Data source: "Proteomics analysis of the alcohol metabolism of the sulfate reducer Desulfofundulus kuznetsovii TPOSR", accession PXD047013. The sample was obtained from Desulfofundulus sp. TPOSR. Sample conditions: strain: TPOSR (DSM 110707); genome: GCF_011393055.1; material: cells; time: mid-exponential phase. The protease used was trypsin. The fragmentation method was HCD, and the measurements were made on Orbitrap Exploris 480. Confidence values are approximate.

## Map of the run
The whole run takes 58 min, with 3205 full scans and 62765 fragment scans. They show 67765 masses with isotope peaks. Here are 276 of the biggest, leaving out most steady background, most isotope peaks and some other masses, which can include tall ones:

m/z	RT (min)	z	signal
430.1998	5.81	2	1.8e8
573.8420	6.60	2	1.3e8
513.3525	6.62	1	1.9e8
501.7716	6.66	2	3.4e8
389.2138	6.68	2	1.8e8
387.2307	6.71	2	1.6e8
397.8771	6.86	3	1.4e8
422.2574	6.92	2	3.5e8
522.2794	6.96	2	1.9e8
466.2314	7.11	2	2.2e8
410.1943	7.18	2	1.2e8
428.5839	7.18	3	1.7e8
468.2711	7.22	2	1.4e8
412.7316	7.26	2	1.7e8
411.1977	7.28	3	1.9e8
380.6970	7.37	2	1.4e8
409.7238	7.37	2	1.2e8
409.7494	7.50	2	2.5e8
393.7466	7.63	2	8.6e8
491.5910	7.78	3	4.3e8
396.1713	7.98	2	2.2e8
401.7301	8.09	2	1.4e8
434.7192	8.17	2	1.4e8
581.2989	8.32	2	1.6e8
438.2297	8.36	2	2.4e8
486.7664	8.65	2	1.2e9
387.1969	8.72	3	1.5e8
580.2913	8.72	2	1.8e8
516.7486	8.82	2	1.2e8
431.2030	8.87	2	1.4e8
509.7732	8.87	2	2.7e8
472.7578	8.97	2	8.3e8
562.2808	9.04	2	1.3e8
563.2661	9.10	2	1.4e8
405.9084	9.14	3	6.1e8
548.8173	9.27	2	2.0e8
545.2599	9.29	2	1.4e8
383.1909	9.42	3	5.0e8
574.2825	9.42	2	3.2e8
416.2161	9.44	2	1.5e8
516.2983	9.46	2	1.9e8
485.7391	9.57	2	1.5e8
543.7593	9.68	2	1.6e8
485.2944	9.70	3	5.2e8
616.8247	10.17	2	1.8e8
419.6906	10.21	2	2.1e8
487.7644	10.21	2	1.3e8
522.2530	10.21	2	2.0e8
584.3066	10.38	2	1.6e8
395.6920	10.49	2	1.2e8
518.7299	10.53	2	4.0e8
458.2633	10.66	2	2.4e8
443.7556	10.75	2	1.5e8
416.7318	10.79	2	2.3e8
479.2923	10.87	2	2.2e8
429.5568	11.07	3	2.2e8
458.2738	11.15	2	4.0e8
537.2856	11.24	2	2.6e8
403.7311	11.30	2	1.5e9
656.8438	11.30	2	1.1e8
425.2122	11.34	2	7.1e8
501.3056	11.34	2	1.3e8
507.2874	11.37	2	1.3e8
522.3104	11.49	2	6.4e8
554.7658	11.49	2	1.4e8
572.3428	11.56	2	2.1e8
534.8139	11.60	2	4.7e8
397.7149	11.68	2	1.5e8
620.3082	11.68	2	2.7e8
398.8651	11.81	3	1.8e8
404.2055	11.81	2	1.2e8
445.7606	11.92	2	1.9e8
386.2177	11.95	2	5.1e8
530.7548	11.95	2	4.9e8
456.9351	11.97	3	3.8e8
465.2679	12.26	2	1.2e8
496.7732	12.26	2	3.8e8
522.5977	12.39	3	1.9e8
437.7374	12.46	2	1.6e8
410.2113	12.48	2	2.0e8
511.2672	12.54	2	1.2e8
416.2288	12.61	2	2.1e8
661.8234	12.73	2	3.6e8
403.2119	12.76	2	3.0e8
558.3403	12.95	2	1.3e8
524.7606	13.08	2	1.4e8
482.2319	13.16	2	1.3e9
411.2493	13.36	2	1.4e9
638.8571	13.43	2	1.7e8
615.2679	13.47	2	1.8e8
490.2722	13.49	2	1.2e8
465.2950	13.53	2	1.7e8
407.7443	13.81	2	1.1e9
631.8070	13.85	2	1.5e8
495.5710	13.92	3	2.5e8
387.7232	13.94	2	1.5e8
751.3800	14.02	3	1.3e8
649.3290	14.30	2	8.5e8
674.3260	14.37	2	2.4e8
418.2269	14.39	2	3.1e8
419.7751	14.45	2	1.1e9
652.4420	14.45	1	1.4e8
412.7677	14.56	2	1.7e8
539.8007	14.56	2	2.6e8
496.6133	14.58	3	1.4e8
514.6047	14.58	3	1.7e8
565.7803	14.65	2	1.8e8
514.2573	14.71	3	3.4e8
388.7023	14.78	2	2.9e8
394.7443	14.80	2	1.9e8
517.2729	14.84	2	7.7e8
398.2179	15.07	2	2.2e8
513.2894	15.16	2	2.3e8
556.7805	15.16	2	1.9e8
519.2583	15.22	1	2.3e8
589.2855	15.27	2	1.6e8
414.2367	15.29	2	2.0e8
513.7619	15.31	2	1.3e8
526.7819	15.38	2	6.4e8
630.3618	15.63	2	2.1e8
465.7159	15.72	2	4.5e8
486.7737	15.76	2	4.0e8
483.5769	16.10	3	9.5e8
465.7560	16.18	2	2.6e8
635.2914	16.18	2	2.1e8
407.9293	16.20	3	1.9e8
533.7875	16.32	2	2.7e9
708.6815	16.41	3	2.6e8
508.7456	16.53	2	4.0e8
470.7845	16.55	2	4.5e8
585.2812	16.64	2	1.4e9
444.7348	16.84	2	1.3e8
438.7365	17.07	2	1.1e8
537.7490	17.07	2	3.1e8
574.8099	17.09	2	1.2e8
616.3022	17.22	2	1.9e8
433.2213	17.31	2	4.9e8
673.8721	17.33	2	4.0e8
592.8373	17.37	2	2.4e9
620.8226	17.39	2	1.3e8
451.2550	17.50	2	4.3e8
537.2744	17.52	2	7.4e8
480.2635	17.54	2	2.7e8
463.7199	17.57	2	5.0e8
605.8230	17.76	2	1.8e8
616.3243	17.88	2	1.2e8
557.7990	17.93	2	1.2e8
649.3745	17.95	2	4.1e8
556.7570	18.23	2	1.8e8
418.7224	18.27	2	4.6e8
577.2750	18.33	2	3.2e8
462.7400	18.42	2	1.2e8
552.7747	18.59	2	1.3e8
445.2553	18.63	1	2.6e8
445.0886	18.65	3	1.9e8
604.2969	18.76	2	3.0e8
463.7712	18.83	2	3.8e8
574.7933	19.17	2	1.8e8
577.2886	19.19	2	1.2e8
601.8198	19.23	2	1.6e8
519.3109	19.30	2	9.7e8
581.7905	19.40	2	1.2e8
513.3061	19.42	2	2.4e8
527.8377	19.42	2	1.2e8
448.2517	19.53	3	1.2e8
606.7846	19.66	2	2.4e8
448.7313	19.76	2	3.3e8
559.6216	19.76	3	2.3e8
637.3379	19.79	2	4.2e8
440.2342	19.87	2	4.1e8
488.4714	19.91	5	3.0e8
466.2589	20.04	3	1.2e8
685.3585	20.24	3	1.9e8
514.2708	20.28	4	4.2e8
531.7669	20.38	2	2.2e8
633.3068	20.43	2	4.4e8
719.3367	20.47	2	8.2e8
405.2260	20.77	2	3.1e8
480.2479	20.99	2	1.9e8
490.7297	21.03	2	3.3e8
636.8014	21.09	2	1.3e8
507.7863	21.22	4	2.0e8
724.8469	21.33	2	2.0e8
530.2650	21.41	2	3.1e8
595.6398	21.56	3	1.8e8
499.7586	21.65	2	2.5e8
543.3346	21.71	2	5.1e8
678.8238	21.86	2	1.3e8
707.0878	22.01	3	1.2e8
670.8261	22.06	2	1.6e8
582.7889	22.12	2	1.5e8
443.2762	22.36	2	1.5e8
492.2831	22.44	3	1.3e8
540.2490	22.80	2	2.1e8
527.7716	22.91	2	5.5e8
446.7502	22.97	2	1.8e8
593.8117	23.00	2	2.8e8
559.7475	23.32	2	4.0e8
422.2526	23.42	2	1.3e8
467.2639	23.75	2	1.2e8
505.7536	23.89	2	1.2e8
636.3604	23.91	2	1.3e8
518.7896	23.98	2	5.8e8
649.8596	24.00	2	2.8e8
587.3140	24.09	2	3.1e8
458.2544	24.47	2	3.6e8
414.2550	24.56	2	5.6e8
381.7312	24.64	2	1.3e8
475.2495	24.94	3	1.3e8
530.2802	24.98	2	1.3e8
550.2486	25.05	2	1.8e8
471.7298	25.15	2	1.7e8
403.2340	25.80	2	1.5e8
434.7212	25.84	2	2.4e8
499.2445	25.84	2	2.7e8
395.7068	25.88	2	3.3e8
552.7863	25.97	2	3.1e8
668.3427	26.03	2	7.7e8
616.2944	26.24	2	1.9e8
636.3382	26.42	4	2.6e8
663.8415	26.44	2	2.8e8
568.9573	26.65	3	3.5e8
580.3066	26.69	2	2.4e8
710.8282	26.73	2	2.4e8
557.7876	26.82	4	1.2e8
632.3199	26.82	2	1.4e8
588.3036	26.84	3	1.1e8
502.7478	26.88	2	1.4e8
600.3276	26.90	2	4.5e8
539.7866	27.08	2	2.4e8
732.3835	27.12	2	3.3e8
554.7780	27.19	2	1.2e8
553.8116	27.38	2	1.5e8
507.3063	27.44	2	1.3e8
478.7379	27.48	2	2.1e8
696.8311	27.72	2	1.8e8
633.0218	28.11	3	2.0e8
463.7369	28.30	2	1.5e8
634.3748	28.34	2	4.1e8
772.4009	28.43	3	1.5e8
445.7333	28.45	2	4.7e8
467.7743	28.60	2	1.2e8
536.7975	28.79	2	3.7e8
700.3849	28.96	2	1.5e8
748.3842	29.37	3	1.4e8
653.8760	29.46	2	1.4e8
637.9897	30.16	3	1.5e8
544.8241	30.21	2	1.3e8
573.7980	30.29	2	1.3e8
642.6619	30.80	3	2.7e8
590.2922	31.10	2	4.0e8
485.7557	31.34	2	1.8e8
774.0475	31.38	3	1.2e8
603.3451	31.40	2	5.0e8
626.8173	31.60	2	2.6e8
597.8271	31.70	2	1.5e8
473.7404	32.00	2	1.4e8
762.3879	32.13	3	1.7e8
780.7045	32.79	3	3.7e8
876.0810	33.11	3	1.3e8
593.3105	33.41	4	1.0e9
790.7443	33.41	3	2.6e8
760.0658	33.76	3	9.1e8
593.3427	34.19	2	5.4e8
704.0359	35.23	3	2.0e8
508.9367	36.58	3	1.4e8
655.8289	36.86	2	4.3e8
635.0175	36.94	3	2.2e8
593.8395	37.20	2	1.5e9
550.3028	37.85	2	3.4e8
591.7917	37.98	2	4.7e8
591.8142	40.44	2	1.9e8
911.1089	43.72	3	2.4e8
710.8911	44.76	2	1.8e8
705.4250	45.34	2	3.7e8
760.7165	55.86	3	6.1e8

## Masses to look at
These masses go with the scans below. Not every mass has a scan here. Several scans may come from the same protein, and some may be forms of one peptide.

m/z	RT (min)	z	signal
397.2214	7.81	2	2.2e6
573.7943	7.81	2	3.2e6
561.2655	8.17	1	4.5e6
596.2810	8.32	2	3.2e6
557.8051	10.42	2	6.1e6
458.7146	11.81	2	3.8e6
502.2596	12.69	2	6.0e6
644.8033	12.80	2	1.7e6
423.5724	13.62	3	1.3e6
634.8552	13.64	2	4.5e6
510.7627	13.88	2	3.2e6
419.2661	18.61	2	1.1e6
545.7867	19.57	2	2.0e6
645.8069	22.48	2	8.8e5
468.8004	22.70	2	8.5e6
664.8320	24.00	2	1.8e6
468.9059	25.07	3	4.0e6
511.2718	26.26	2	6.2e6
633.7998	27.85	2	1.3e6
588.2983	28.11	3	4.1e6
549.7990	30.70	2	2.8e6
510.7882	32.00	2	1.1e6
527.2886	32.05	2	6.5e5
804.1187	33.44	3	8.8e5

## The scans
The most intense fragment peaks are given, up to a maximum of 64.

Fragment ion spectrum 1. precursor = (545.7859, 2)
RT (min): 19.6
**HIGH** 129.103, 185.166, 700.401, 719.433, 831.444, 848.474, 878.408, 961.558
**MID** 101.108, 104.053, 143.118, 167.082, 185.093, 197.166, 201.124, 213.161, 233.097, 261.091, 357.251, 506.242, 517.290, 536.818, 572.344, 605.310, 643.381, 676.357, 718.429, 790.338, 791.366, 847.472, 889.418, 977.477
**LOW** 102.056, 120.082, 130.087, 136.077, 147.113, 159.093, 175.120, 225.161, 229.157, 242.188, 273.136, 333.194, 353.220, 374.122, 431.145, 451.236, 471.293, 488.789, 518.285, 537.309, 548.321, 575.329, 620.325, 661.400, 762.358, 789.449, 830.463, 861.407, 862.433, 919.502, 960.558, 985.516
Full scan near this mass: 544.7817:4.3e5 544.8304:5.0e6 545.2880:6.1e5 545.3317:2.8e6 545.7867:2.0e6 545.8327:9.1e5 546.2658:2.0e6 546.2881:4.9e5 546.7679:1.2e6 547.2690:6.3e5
Peaks accounted for: 506.242 (y4) | 605.310 (y5) | 878.408 (y8) | 977.477 (y9) | 213.161 (b2) | 261.091 (y2-18) | 185.166 (a2) | 102.056 (imm E) | 104.053 (imm M)
Possible peptides:
* IVSDAVAREM, probability 99%
From: Aspartokinase (SAMN02745219_00325, A0A1M6B6H7, Desulfofundulus thermosubterraneus)

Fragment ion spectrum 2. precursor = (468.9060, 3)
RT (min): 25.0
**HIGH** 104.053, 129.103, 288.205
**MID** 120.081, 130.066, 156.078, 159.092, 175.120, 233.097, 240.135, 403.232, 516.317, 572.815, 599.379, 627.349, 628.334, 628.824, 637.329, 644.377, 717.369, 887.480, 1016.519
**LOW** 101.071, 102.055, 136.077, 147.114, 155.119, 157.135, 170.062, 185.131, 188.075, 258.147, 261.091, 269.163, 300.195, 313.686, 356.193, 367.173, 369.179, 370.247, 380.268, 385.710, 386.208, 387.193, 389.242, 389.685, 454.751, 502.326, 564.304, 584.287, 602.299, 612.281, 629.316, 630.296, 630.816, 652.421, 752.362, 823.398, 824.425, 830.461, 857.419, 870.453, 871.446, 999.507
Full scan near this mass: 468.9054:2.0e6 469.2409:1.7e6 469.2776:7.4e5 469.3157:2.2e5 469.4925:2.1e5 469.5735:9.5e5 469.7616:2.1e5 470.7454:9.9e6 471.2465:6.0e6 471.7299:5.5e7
Peaks accounted for: 175.120 (y1) | 288.205 (y2) | 403.232 (y3) | 516.317 (y4) | 644.377 (y5) | 830.461 (y6) | 887.480 (y7) | 1016.519 (y8) | 572.815 (y9(2+)) | 637.329 (y10(2+)) | 261.091 (b2) | 386.208 (y3-17) | 627.349 (y5-17) | 313.686 (y5-18(2+)) | 870.453 (y7-17) | 999.507 (y8-17) | 564.304 (y9-17(2+)) | 628.334 (y10-18(2+)) | 628.824 (y10-17(2+)) | 233.097 (a2) | 240.135 (int EK-18) | 258.147 (int EK) | 369.179 (int EKE-18) | 387.193 (int EKE) | 101.071 (imm Q) | 102.055 (imm E) | 104.053 (imm M) | 159.092 (imm W)
Possible peptides:
* MEKEGWQLDIR, probability 99%
From: Type 1 glutamine amidotransferase (GFC01_14835, A0A6N7ITX9, Desulfofundulus thermobenzoicus)

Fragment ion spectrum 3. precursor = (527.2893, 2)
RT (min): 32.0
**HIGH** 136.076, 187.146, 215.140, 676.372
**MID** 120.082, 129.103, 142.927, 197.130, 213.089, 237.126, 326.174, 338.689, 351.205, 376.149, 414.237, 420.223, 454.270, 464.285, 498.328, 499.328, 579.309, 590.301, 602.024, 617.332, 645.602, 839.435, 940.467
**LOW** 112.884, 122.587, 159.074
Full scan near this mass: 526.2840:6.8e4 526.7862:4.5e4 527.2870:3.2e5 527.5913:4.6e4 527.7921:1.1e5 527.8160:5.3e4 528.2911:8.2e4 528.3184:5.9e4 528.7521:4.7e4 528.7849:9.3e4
Peaks accounted for: 351.205 (y3) | 464.285 (y4) | 676.372 (y6) | 338.689 (y6(2+)) | 839.435 (y7) | 420.223 (y7(2+)) | 215.140 (b2) | 197.130 (b2-18) | 187.146 (a2) | 213.089 (int PD) | 326.174 (int PDL) | 414.237 (int DLKG) | 454.270 (int PDLK) | 120.082 (imm F) | 136.076 (imm Y)
Possible peptides:
* ITYPDLKGF, probability 99%
From: Glyoxylase, beta-lactamase superfamily II (SAMN02745219_03428, A0A1M6MG75, Desulfofundulus thermosubterraneus)

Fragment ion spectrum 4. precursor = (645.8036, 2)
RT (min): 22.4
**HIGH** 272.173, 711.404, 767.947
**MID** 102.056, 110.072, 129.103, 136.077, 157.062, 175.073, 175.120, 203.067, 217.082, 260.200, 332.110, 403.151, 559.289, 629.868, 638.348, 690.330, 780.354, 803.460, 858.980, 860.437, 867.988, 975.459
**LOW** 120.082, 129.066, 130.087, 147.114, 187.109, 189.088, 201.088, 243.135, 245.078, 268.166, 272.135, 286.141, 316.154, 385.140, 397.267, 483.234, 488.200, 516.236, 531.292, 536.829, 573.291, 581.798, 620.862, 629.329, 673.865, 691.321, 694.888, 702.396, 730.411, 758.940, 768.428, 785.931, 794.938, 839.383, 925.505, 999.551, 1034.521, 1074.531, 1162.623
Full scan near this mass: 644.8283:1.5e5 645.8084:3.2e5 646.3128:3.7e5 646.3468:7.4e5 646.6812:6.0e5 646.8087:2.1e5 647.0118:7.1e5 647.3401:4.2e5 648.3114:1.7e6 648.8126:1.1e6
Peaks accounted for: 175.120 (y1) | 272.173 (y2) | 559.289 (y5) | 690.330 (y6) | 860.437 (y8) | 975.459 (y9) | 1074.531 (y10) | 217.082 (b2) | 316.154 (b3) | 488.200 (b5) | 189.088 (a2) | 286.141 (int DGI)
Possible peptides:
* TDVDGIMTADPR, probability 90%
From: Aspartokinase (SAMN02745219_00325, A0A1M6B6H7, Desulfofundulus thermosubterraneus)

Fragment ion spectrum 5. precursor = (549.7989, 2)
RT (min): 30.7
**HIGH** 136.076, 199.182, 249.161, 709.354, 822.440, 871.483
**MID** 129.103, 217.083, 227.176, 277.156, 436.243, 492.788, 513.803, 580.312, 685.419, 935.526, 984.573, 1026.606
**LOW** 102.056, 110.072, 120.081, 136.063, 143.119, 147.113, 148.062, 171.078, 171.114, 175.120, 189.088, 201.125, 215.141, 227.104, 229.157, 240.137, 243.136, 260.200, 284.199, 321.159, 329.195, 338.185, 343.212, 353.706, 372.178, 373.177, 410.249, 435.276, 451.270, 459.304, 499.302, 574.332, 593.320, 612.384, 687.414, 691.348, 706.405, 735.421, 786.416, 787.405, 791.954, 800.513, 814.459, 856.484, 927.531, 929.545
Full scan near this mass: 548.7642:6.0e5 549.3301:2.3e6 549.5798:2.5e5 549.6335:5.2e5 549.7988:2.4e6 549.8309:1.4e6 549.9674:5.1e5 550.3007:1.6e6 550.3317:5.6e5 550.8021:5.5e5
Peaks accounted for: 175.120 (y1) | 338.185 (y2) | 451.270 (y3) | 580.312 (y4) | 709.354 (y5) | 822.440 (y6) | 935.526 (y7) | 277.156 (b2) | 321.159 (y2-17) | 691.348 (y5-18) | 249.161 (a2) | 199.182 (int II-28) | 215.141 (int IE-28) | 227.176 (int II) | 243.136 (int IE) | 372.178 (int IEE) | 102.056 (imm E) | 136.076 (imm Y)
Possible peptides:
* YIIEELYR, probability 99%
From: Acetolactate synthase (SAMN02745219_01101, A0A1M6E5D1, Desulfofundulus thermosubterraneus)

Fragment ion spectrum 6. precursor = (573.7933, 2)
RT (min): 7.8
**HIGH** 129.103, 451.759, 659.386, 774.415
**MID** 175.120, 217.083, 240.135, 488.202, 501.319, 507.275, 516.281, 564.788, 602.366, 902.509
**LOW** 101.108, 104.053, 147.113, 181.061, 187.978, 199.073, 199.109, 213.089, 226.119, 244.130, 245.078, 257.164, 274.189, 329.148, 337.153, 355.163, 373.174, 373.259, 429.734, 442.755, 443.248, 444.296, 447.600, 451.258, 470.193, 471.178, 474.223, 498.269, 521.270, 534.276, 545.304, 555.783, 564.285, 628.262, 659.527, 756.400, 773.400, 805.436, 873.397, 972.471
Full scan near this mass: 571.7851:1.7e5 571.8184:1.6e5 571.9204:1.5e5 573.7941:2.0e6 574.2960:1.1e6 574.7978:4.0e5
Peaks accounted for: 175.120 (y1) | 274.189 (y2) | 373.259 (y3) | 444.296 (y4) | 501.319 (y5) | 602.366 (y6) | 659.386 (y7) | 774.415 (y8) | 902.509 (y9) | 451.759 (y9(2+)) | 516.281 (y10(2+)) | 245.078 (b2) | 373.174 (b3) | 488.202 (b4) | 873.397 (b9) | 972.471 (b10) | 257.164 (y2-17) | 756.400 (y8-18) | 442.755 (y9-18(2+)) | 443.248 (y9-17(2+)) | 507.275 (y10-18(2+)) | 355.163 (b3-18) | 470.193 (b4-18) | 471.178 (b4-17) | 628.262 (b6-18) | 217.083 (a2) | 564.788 (p-18(2+)) | 244.130 (int KD) | 101.108 (imm K)
Possible peptides:
* DEKDGTGAVVR, probability 99%
From: Citramalate synthase (SAMN02745219_01096, A0A1M6E4K7, Desulfofundulus thermosubterraneus)

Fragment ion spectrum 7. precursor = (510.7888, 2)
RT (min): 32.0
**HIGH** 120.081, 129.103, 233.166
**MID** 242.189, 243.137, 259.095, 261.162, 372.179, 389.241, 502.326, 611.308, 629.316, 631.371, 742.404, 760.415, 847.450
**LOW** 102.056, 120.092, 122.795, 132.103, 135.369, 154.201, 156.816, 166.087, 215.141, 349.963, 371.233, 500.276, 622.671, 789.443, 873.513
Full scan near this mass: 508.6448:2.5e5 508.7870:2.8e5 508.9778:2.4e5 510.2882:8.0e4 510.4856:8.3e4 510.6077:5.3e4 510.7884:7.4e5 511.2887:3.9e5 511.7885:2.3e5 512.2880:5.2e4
Peaks accounted for: 132.103 (y1) | 389.241 (y3) | 502.326 (y4) | 631.371 (y5) | 873.513 (y7) | 261.162 (b2) | 760.415 (b6) | 243.137 (y2-18) | 371.233 (y3-18) | 233.166 (a2) | 242.189 (int IK) | 259.095 (int EE) | 372.179 (int LEE) | 500.276 (int EEIK) | 102.056 (imm E) | 120.081 (imm F)
Possible peptides:
* FLEEIKEL, probability 99%
From: Citramalate synthase (SAMN02745219_01096, A0A1M6E4K7, Desulfofundulus thermosubterraneus)

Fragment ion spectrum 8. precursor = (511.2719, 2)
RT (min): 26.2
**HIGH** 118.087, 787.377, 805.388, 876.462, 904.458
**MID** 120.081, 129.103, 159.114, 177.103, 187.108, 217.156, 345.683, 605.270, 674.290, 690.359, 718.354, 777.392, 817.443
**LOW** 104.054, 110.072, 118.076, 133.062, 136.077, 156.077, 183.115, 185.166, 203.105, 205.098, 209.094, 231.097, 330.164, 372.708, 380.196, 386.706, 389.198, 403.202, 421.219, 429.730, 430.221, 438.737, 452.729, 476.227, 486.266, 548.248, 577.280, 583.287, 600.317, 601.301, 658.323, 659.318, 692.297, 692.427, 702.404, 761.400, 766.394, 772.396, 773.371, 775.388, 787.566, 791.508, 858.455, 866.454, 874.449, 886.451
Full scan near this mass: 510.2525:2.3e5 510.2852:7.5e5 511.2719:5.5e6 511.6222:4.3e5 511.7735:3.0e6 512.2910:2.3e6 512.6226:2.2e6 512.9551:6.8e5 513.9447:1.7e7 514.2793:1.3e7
Peaks accounted for: 118.087 (y1) | 217.156 (y2) | 817.443 (y7) | 205.098 (b2) | 476.227 (b4) | 605.270 (b5) | 718.354 (b6) | 805.388 (b7) | 403.202 (b7(2+)) | 904.458 (b8) | 452.729 (b8(2+)) | 787.377 (b7-18) | 886.451 (b8-18) | 177.103 (a2) | 690.359 (a6) | 777.392 (a7) | 876.462 (a8) | 159.114 (int SV-28) | 187.108 (int SV) | 486.266 (int REIS) | 548.248 (int FDRE) | 120.081 (imm F)
Possible peptides:
* GFDREISVV, probability 99%
From: Heat induced stress protein YflT (SAMN02745219_03046, A0A1M6L476, Desulfofundulus thermosubterraneus)

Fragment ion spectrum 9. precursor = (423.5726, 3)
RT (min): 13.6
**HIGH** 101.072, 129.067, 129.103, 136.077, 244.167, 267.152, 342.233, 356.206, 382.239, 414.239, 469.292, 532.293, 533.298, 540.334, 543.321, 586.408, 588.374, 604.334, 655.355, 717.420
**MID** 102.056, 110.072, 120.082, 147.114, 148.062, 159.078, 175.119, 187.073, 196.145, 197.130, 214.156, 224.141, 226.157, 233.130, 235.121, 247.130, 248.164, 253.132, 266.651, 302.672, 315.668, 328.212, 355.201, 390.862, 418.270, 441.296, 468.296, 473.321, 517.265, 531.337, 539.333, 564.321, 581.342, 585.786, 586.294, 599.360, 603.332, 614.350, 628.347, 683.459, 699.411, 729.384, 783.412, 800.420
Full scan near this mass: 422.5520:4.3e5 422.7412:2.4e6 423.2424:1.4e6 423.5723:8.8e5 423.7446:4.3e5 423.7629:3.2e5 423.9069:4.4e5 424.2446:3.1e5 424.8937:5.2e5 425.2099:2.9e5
Peaks accounted for: 147.114 (y1) | 244.167 (y2) | 543.321 (y5) | 614.350 (y6) | 729.384 (y7) | 800.420 (y8) | 356.206 (b3) | 469.292 (b4) | 540.334 (b5) | 655.355 (b6) | 783.412 (b8) | 129.103 (y1-18) | 226.157 (y2-18) | 355.201 (y3-18) | 328.212 (a3) | 441.296 (a4) | 101.072 (imm Q) | 102.056 (imm E)
Possible peptides:
* RQALADAGLEPK, probability 99%
From: Chaperone protein DnaK (dnaK, A0A1M6AB49, Desulfofundulus thermosubterraneus)

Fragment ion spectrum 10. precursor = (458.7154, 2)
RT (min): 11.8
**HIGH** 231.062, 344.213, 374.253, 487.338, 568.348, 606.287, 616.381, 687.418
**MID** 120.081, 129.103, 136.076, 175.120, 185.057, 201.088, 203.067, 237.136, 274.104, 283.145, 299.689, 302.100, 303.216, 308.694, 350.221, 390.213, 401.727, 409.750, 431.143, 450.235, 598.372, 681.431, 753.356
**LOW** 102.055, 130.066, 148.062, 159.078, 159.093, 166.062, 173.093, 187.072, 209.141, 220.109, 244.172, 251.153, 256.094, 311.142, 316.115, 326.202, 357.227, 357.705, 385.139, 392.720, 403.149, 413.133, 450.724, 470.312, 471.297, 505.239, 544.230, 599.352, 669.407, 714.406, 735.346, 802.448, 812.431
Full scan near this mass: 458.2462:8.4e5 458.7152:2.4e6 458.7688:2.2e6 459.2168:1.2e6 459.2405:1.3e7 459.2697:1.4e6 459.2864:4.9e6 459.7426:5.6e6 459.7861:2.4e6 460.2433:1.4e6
Peaks accounted for: 175.120 (y1) | 390.213 (y3) | 505.239 (y4) | 606.287 (y5) | 753.356 (y6) | 311.142 (b2) | 735.346 (y6-18) | 283.145 (a2) | 120.081 (imm F) | 136.076 (imm Y)
Possible peptides:
* YFTDSQR, probability 85%
From: Chaperone protein DnaK (dnaK, A0A1M6AB49, Desulfofundulus thermosubterraneus)

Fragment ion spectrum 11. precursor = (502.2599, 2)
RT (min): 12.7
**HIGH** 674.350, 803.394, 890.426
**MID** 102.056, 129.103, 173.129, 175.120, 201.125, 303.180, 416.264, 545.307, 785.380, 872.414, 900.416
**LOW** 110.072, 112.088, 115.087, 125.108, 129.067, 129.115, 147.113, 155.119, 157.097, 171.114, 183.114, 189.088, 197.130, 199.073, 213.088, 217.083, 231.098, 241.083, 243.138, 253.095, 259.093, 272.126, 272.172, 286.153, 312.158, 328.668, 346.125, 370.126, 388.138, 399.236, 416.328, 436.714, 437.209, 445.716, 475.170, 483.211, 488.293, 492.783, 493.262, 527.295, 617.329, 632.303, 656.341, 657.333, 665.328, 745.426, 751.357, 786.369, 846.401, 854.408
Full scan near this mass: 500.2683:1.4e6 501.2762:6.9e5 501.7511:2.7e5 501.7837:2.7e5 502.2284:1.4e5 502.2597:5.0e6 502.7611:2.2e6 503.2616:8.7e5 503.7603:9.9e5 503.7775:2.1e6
Peaks accounted for: 175.120 (y1) | 303.180 (y2) | 416.264 (y3) | 545.307 (y4) | 674.350 (y5) | 803.394 (y6) | 890.426 (y7) | 445.716 (y7(2+)) | 201.125 (b2) | 286.153 (y2-17) | 399.236 (y3-17) | 527.295 (y4-18) | 656.341 (y5-18) | 785.380 (y6-18) | 786.369 (y6-17) | 872.414 (y7-18) | 436.714 (y7-18(2+)) | 183.114 (b2-18) | 312.158 (b3-18) | 173.129 (a2) | 189.088 (int SE-28) | 199.073 (int SE-18) | 217.083 (int SE) | 231.098 (int EE-28) | 241.083 (int EE-18) | 243.138 (int EI) | 259.093 (int EE) | 346.125 (int SEE) | 370.126 (int EEE-18) | 388.138 (int EEE) | 475.170 (int SEEE) | 102.056 (imm E) | 112.088 (imm R-17) | 129.115 (imm R)
Possible peptides:
* LSEEEIQR, probability 99%
From: Chaperone protein DnaK (dnaK, A0A1M6AB49, Desulfofundulus thermosubterraneus)

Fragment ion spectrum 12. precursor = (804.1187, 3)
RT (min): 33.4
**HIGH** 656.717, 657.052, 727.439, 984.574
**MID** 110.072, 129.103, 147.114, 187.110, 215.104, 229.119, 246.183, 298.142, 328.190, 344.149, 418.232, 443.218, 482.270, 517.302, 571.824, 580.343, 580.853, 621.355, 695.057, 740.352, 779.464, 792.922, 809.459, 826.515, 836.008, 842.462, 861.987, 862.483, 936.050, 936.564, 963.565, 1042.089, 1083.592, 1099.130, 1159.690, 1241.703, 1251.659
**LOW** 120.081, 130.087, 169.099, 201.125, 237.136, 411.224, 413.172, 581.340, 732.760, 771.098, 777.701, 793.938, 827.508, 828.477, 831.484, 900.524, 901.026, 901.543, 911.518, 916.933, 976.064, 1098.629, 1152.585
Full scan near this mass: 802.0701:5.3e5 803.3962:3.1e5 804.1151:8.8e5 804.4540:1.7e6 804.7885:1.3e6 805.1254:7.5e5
Peaks accounted for: 147.114 (y1) | 246.183 (y2) | 418.232 (y4) | 517.302 (y5) | 727.439 (y7) | 826.515 (y8) | 963.565 (y9) | 1159.690 (y11) | 580.343 (y11(2+)) | 779.464 (y15(2+)) | 836.008 (y16(2+)) | 900.524 (y17(2+)) | 936.050 (y18(2+)) | 984.574 (y19(2+)) | 1042.089 (y20(2+)) | 695.057 (y20(3+)) | 1098.629 (y21(2+)) | 732.760 (y21(3+)) | 771.098 (y22(3+)) | 215.104 (b2) | 328.190 (b3) | 443.218 (b4) | 740.352 (b7) | 1152.585 (b11) | 1251.659 (b12) | 792.922 (b15(2+)) | 842.462 (b16(2+)) | 129.103 (y1-18) | 130.087 (y1-17) | 976.064 (y19-17(2+)) | 187.110 (a2) | 169.099 (int PA) | 201.125 (int DI-28) | 229.119 (int DI) | 237.136 (int VH) | 298.142 (int PAE) | 344.149 (int DID) | 411.224 (int PAEI) | 413.172 (int DPAE) | 110.072 (imm H) | 901.026 (y17(2+) M+1) | 1099.130 (y21(2+) M+1)
Possible peptides:
* VDIDPAEIGKNVPVHVPIVGDVK, probability 99%
From: Acetolactate synthase (SAMN02745219_01101, A0A1M6E5D1, Desulfofundulus thermosubterraneus)

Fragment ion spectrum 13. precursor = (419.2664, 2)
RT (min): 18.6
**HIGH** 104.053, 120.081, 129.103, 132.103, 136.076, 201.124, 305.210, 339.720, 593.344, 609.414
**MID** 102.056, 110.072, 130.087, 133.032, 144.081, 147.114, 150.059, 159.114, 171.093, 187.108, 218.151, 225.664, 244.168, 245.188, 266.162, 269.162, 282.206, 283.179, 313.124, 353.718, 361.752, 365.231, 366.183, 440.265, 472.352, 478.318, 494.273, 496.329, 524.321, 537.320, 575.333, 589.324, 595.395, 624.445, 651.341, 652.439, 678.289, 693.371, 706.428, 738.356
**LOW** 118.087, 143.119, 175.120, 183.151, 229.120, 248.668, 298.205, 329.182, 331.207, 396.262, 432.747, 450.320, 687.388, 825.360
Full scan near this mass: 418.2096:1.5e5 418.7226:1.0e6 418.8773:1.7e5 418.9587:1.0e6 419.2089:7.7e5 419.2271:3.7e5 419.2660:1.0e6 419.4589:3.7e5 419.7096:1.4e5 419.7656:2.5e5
Peaks accounted for: 132.103 (y1) | 245.188 (y2) | 472.352 (y4) | 609.414 (y5) | 305.210 (y5(2+)) | 361.752 (y6(2+)) | 229.120 (b2) | 366.183 (b3) | 494.273 (b4) | 593.344 (b5) | 706.428 (b6) | 353.718 (b6(2+)) | 575.333 (b5-18) | 201.124 (a2) | 365.231 (int HKV) | 478.318 (int IHKV) | 110.072 (imm H)
Possible peptides:
* DIHKVIL, probability 90%
* DIHKVLL, probability 10%
The sequence fits with Ile and with Leu.
From: Chaperone protein DnaK (dnaK, A0A1M6AB49, Desulfofundulus thermosubterraneus)

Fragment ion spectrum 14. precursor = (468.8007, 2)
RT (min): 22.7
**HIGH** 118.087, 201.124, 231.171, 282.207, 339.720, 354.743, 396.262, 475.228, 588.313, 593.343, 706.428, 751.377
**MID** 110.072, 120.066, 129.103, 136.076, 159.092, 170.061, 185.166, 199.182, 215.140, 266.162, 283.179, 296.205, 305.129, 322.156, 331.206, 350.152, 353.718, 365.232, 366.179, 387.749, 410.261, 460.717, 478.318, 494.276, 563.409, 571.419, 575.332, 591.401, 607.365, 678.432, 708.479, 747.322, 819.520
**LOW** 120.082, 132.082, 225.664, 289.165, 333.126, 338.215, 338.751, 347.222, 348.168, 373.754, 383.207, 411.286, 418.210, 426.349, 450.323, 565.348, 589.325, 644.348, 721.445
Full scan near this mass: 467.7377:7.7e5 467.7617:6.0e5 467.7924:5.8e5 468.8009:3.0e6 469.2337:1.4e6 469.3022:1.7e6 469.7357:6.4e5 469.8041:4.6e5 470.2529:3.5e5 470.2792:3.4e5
Against scan 13, this peptide measures about 99.07 Da heavier. The peaks in common include scan 13's b3, b4, b5, b6 and b6(2+). Moved by the same mass, divided by the ion's charge: scan 13's y1 to 231.171 (y2 here), y4 to 571.419 (y5 here), y5 to 708.479 (y6 here), y5(2+) to 354.743 (y6(2+) here), y6(2+) to 411.286 (y7(2+) here).
Peaks accounted for: 118.087 (y1) | 231.171 (y2) | 571.419 (y5) | 708.479 (y6) | 354.743 (y6(2+)) | 411.286 (y7(2+)) | 366.179 (b3) | 494.276 (b4) | 593.343 (b5) | 706.428 (b6) | 353.718 (b6(2+)) | 819.520 (b7) | 410.261 (b7(2+)) | 348.168 (b3-18) | 575.332 (b5-18) | 201.124 (a2) | 565.348 (a5) | 678.432 (a6) | 266.162 (int HK) | 365.232 (int HKV) | 478.318 (int IHKV) | 110.072 (imm H)
Possible peptides:
* DIHKVILV, probability 90%
* DIHKVLLV, probability 10%
The sequence fits with Ile and with Leu.
From: Chaperone protein DnaK (dnaK, A0A1M6AB49, Desulfofundulus thermosubterraneus)

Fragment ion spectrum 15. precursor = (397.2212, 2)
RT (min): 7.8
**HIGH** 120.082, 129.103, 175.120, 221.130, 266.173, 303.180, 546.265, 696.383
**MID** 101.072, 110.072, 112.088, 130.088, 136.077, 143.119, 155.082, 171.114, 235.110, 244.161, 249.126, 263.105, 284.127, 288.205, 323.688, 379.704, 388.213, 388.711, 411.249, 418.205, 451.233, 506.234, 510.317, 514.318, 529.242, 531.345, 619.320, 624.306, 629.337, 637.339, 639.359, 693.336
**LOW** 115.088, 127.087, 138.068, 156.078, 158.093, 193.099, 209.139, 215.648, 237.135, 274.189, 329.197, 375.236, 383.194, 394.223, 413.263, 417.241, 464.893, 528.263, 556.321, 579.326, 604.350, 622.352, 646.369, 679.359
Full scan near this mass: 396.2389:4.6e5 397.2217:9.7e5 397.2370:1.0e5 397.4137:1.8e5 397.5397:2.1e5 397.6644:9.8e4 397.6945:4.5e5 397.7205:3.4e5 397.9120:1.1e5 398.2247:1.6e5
Peaks accounted for: 175.120 (y1) | 274.189 (y2) | 411.249 (y3) | 510.317 (y4) | 639.359 (y5) | 696.383 (y6) | 155.082 (b2) | 284.127 (b3) | 383.194 (b4) | 619.320 (b6) | 158.093 (y1-17) | 394.223 (y3-17) | 679.359 (y6-17) | 127.087 (a2) | 388.213 (p-18(2+)) | 388.711 (p-17(2+)) | 110.072 (imm H) | 112.088 (imm R-17)
Possible peptides:
* PGEVHVR, probability 99%
From: Putative competence-damage inducible protein (cinA, A0A1M6B8G2, Desulfofundulus thermosubterraneus)

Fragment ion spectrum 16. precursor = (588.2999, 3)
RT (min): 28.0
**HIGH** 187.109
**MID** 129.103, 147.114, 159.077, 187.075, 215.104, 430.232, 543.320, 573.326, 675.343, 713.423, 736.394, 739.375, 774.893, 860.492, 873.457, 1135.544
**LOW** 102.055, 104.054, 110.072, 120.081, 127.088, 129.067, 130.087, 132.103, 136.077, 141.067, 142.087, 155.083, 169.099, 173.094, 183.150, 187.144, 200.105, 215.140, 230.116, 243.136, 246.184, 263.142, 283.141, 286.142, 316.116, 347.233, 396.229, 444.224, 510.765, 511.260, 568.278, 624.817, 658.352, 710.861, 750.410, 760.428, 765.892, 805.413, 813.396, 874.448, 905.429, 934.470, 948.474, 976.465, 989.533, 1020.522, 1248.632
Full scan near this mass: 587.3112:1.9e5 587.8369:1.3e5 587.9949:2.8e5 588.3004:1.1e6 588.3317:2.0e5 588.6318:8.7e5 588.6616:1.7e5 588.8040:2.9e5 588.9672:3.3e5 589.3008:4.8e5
Peaks accounted for: 147.114 (y1) | 246.184 (y2) | 347.233 (y3) | 573.326 (y5) | 736.394 (y6) | 873.457 (y7) | 1020.522 (y8) | 510.765 (y8(2+)) | 1135.544 (y9) | 568.278 (y9(2+)) | 1248.632 (y10) | 624.817 (y10(2+)) | 675.343 (y11(2+)) | 710.861 (y12(2+)) | 739.375 (y13(2+)) | 774.893 (y14(2+)) | 215.104 (b2) | 286.142 (b3) | 129.103 (y1-18) | 130.087 (y1-17) | 765.892 (y14-18(2+)) | 187.109 (a2) | 129.067 (int AG) | 155.083 (int AT-18) | 173.094 (int AT) | 187.144 (int TI-28) | 200.105 (int AGA) | 215.140 (int TI) | 230.116 (int GAT) | 102.055 (imm E) | 110.072 (imm H) | 120.081 (imm F) | 136.077 (imm Y)
Possible peptides:
* DVAGATIDFHYPETVK, probability 90%
From: Acetolactate synthase (SAMN02745219_01101, A0A1M6E5D1, Desulfofundulus thermosubterraneus)

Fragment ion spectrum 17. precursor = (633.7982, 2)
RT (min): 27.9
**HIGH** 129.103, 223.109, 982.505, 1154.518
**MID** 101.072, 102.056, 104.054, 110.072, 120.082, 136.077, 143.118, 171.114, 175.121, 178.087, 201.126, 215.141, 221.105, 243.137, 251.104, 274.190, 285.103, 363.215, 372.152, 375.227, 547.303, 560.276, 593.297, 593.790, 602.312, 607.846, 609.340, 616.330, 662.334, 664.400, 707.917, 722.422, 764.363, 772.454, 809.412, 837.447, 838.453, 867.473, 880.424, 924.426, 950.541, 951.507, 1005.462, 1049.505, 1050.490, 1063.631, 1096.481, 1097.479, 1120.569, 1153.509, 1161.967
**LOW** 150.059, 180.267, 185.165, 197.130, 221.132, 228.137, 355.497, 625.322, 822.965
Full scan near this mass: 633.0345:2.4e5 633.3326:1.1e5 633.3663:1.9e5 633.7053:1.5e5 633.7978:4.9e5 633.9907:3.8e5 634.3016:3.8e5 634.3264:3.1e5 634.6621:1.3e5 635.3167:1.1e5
Peaks accounted for: 150.059 (y1) | 547.303 (y4) | 662.334 (y5) | 809.412 (y6) | 924.426 (y7) | 1096.481 (y9) | 1153.509 (y10) | 171.114 (b2) | 228.137 (b3) | 143.118 (a2) | 101.072 (imm Q) | 104.054 (imm M) | 120.082 (imm F) | 1154.518 (y10 M+1)
Possible peptides:
* LGGDDFDQRIM, probability 99%
From: Chaperone protein DnaK (dnaK, A0A1M6AB49, Desulfofundulus thermosubterraneus)

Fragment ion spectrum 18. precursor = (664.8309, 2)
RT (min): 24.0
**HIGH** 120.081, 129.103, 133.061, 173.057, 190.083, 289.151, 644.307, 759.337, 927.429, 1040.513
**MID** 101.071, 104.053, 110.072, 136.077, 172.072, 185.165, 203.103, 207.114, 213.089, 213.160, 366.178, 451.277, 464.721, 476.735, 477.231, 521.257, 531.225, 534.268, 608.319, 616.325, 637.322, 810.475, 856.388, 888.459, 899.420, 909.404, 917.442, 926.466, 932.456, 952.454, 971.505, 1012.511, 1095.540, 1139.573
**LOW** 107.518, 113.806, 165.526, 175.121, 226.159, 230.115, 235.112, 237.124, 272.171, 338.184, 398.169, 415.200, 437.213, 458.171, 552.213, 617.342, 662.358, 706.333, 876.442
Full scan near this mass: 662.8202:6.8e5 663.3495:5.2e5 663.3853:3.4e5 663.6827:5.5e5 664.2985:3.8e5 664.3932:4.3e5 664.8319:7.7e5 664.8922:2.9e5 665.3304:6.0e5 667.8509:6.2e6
Peaks accounted for: 133.061 (y1) | 190.083 (y2) | 289.151 (y3) | 531.225 (b4) | 644.307 (b5) | 759.337 (b6) | 856.388 (b7) | 927.429 (b8) | 1040.513 (b9) | 1139.573 (b10) | 172.072 (y2-18) | 173.057 (y2-17) | 909.404 (b8-18) | 237.124 (a2) | 1012.511 (a9) | 185.165 (int LV-28) | 213.089 (int DP) | 213.160 (int LV) | 366.178 (int HID) | 110.072 (imm H) | 136.077 (imm Y)
Possible peptides:
* TYEHIDPALVGN, probability 99%
From: Citramalate synthase (SAMN02745219_01096, A0A1M6E4K7, Desulfofundulus thermosubterraneus)

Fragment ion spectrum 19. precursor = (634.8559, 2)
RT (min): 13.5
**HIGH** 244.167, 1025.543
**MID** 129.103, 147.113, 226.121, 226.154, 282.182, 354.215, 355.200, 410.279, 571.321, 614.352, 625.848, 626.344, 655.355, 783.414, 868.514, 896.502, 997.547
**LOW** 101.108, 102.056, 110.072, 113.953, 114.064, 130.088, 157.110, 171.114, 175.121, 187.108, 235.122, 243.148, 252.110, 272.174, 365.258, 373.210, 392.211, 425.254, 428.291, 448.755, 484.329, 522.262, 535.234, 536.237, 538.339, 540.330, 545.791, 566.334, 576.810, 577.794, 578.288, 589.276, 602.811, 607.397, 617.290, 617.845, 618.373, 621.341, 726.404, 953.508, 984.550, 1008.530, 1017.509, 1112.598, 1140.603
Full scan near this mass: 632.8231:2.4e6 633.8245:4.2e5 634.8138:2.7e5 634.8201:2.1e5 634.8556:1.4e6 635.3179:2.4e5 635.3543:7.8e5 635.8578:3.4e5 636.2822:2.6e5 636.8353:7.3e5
Same neutral mass as scan 9, at another charge and at about the same time. The peaks in common include that scan's b5, b6, b8, y1, y2 and y6.
Peaks accounted for: 147.113 (y1) | 244.167 (y2) | 373.210 (y3) | 614.352 (y6) | 984.550 (y10) | 1112.598 (y11) | 540.330 (b5) | 655.355 (b6) | 726.404 (b7) | 783.414 (b8) | 392.211 (b8(2+)) | 896.502 (b9) | 448.755 (b9(2+)) | 1025.543 (b10) | 129.103 (y1-18) | 130.088 (y1-17) | 226.154 (y2-18) | 355.200 (y3-18) | 1008.530 (b10-17) | 997.547 (a10) | 625.848 (p-18(2+)) | 626.344 (p-17(2+)) | 171.114 (int GL) | 101.108 (imm K) | 102.056 (imm E)
Possible peptides:
* RQALADAGLEPK, probability 99%
From: Chaperone protein DnaK (dnaK, A0A1M6AB49, Desulfofundulus thermosubterraneus)

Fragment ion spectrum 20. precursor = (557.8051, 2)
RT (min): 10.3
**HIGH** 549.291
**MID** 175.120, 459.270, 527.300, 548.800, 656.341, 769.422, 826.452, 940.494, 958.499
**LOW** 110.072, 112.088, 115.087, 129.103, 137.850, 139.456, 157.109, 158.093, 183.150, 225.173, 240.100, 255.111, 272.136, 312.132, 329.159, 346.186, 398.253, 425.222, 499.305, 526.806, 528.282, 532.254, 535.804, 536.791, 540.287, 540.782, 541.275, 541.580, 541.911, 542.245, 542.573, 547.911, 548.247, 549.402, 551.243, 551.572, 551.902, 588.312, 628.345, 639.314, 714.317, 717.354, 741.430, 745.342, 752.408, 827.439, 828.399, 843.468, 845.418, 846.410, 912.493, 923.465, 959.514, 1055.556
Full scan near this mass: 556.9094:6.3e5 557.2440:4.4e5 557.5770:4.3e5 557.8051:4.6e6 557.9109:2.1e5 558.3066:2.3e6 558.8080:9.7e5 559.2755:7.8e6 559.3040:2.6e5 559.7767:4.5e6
Peaks accounted for: 175.120 (y1) | 346.186 (y3) | 459.270 (y4) | 588.312 (y5) | 717.354 (y6) | 845.418 (y7) | 958.499 (y8) | 398.253 (b3) | 527.300 (b4) | 656.341 (b5) | 769.422 (b6) | 826.452 (b7) | 940.494 (b8) | 157.109 (y1-18) | 158.093 (y1-17) | 272.136 (y2-17) | 329.159 (y3-17) | 828.399 (y7-17) | 639.314 (b5-17) | 923.465 (b8-17) | 499.305 (a4) | 628.345 (a5) | 741.430 (a6) | 912.493 (a8) | 548.800 (p-18(2+)) | 549.291 (p-17(2+)) | 112.088 (imm R-17)
Possible peptides:
* RLQEELGNR, probability 99%
From: Nucleoid-associated protein SAMN02745219_02096 (SAMN02745219_02096, A0A1M6HTV7, Desulfofundulus thermosubterraneus)

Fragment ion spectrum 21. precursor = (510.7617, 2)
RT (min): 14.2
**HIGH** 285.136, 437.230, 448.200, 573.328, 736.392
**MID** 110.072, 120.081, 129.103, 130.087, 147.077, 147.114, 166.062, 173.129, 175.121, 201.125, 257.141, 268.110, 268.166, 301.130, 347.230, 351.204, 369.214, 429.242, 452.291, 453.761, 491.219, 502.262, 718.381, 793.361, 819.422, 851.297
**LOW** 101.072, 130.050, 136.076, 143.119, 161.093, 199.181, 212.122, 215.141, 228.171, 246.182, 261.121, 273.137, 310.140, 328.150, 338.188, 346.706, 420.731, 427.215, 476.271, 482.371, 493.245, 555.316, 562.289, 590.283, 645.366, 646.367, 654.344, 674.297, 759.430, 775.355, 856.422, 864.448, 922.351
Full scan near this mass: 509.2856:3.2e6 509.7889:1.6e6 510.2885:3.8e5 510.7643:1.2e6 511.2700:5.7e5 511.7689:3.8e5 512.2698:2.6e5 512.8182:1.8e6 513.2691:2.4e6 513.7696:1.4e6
Against scan 16, the neutral mass is about 742.37 Da lighter. Recurring here: that scan's y1, y2, y3, y5 and y6.
Peaks accounted for: 147.114 (y1) | 246.182 (y2) | 347.230 (y3) | 476.271 (y4) | 573.328 (y5) | 736.392 (y6) | 437.230 (y7(2+)) | 285.136 (b2) | 448.200 (b3) | 674.297 (b5) | 129.103 (y1-18) | 130.087 (y1-17) | 228.171 (y2-18) | 555.316 (y5-18) | 718.381 (y6-18) | 856.422 (y7-17) | 257.141 (a2) | 173.129 (int TV-28) | 201.125 (int TV) | 273.137 (int HY-28) | 301.130 (int HY) | 310.140 (int PET-18) | 328.150 (int PET) | 491.219 (int YPET) | 110.072 (imm H) | 120.081 (imm F) | 136.076 (imm Y)
Possible peptides:
* FHYPETVK, probability 99%
From: Acetolactate synthase (SAMN02745219_01101, A0A1M6E5D1, Desulfofundulus thermosubterraneus)

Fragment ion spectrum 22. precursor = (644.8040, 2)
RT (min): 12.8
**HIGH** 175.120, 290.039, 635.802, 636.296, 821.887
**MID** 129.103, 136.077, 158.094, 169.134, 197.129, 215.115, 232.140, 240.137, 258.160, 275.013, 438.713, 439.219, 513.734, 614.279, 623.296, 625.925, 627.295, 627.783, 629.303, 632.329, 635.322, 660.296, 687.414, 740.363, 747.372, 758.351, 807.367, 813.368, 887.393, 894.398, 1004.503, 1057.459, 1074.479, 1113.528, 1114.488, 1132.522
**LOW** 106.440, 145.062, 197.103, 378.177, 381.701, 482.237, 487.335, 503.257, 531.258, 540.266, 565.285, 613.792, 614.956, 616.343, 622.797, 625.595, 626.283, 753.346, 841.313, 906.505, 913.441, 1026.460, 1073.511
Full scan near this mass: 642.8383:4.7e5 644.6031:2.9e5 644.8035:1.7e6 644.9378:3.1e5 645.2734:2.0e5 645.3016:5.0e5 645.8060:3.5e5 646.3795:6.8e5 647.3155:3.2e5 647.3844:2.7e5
Peaks accounted for: 175.120 (y1) | 232.140 (y2) | 482.237 (y4) | 629.303 (y5) | 758.351 (y6) | 887.393 (y7) | 145.062 (b2) | 531.258 (b5) | 660.296 (b6) | 807.367 (b7) | 894.398 (b8) | 1057.459 (b9) | 1114.488 (b10) | 158.094 (y1-17) | 215.115 (y2-17) | 378.177 (y3-17) | 1026.460 (y8-17) | 513.734 (y8-17(2+)) | 503.257 (a5) | 635.802 (p-18(2+)) | 636.296 (p-17(2+)) | 136.077 (imm Y)
Possible peptides:
* SGTREEFSYGR, probability 99%
From: Agmatinase (SAMN02745219_03049, A0A1M6L4I3, Desulfofundulus thermosubterraneus)

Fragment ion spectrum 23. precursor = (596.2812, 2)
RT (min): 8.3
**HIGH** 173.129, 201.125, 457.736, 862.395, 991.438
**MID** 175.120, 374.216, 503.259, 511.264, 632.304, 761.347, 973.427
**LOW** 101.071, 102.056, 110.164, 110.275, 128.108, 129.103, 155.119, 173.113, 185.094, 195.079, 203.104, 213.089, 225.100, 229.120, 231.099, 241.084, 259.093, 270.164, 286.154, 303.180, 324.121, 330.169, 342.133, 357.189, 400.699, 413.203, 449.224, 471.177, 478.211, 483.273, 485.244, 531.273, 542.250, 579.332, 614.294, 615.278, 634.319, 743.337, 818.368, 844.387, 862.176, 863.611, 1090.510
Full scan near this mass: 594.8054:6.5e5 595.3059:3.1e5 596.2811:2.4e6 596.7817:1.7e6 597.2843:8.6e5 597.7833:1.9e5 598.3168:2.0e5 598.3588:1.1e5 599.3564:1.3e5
Peaks accounted for: 175.120 (y1) | 303.180 (y2) | 374.216 (y3) | 503.259 (y4) | 632.304 (y5) | 761.347 (y6) | 862.395 (y7) | 991.438 (y8) | 1090.510 (y9) | 201.125 (b2) | 330.169 (b3) | 286.154 (y2-17) | 357.189 (y3-17) | 614.294 (y5-18) | 615.278 (y5-17) | 743.337 (y6-18) | 844.387 (y7-18) | 973.427 (y8-18) | 413.203 (b4-18) | 542.250 (b5-18) | 173.129 (a2) | 203.104 (int ET-28) | 213.089 (int ET-18) | 229.120 (int VE) | 231.099 (int ET) | 241.084 (int EE-18) | 259.093 (int EE) | 101.071 (imm Q) | 102.056 (imm E)
Possible peptides:
* TVETEEEAQR, probability 99%
From: Acetolactate synthase (SAMN02745219_01101, A0A1M6E5D1, Desulfofundulus thermosubterraneus)

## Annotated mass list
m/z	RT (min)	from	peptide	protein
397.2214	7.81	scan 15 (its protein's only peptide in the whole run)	PGEVHVR	cinA (rests on one peptide)
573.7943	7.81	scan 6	DEKDGTGAVVR	Citramalate synthase (A0A1M6E4K7)
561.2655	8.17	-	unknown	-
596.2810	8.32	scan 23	TVETEEEAQR	Acetolactate synthase (A0A1M6E5D1)
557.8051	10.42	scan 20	RLQEELGNR	Nucleoid-associated protein SAMN02745219_02096 (A0A1M6HTV7)
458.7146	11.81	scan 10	YFTDSQR	dnaK
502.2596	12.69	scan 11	LSEEEIQR	dnaK
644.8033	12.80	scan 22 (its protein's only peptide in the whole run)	SGTREEFSYGR	Agmatinase (A0A1M6L4I3) (rests on one peptide)
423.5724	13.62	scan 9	RQALADAGLEPK	dnaK
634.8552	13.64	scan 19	RQALADAGLEPK	dnaK
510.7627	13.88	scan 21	FHYPETVK	Acetolactate synthase (A0A1M6E5D1)
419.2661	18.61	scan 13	DIHKVIL	dnaK
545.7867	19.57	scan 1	IVSDAVAREM	Aspartokinase (A0A1M6B6H7)
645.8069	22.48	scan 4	TDVDGIMTADPR	Aspartokinase (A0A1M6B6H7)
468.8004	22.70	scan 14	DIHKVILV	dnaK
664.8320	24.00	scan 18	TYEHIDPALVGN	Citramalate synthase (A0A1M6E4K7)
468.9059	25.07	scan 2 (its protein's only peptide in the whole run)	MEKEGWQLDIR	Type 1 glutamine amidotransferase (A0A6N7ITX9) (rests on one peptide)
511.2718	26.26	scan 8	GFDREISVV	Heat induced stress protein YflT (A0A1M6L476)
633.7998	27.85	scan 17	LGGDDFDQRIM	dnaK
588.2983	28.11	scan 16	DVAGATIDFHYPETVK	Acetolactate synthase (A0A1M6E5D1)
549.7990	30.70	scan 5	YIIEELYR	Acetolactate synthase (A0A1M6E5D1)
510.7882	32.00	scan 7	FLEEIKEL	Citramalate synthase (A0A1M6E4K7)
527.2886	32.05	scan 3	ITYPDLKGF	Glyoxylase, beta-lactamase superfamily II (A0A1M6MG75)
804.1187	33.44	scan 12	VDIDPAEIGKNVPVHVPIVGDVK	Acetolactate synthase (A0A1M6E5D1)

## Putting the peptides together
- Scans 1 and 4: 2 peptides of Aspartokinase (SAMN02745219_00325, A0A1M6B6H7, Desulfofundulus thermosubterraneus). These scans cover residues 178-199 of its 409 residues.
- Scans 5, 12, 16, 21 and 23: 5 peptides of Acetolactate synthase (SAMN02745219_01101, A0A1M6E5D1, Desulfofundulus thermosubterraneus). These scans cover residues 162-177, 299-321, 364-371 and 505-514 of its 554 residues.
- Scans 6, 7 and 18: 3 peptides of Citramalate synthase (SAMN02745219_01096, A0A1M6E4K7, Desulfofundulus thermosubterraneus). These scans cover residues 312-323, 359-366 and 469-479 of its 522 residues.
- Scans 9, 10, 11, 13, 14, 17 and 19: 6 peptides of Chaperone protein DnaK (dnaK, A0A1M6AB49, Desulfofundulus thermosubterraneus). These scans cover residues 121-127, 198-208, 292-311 and 478-485 of its 608 residues.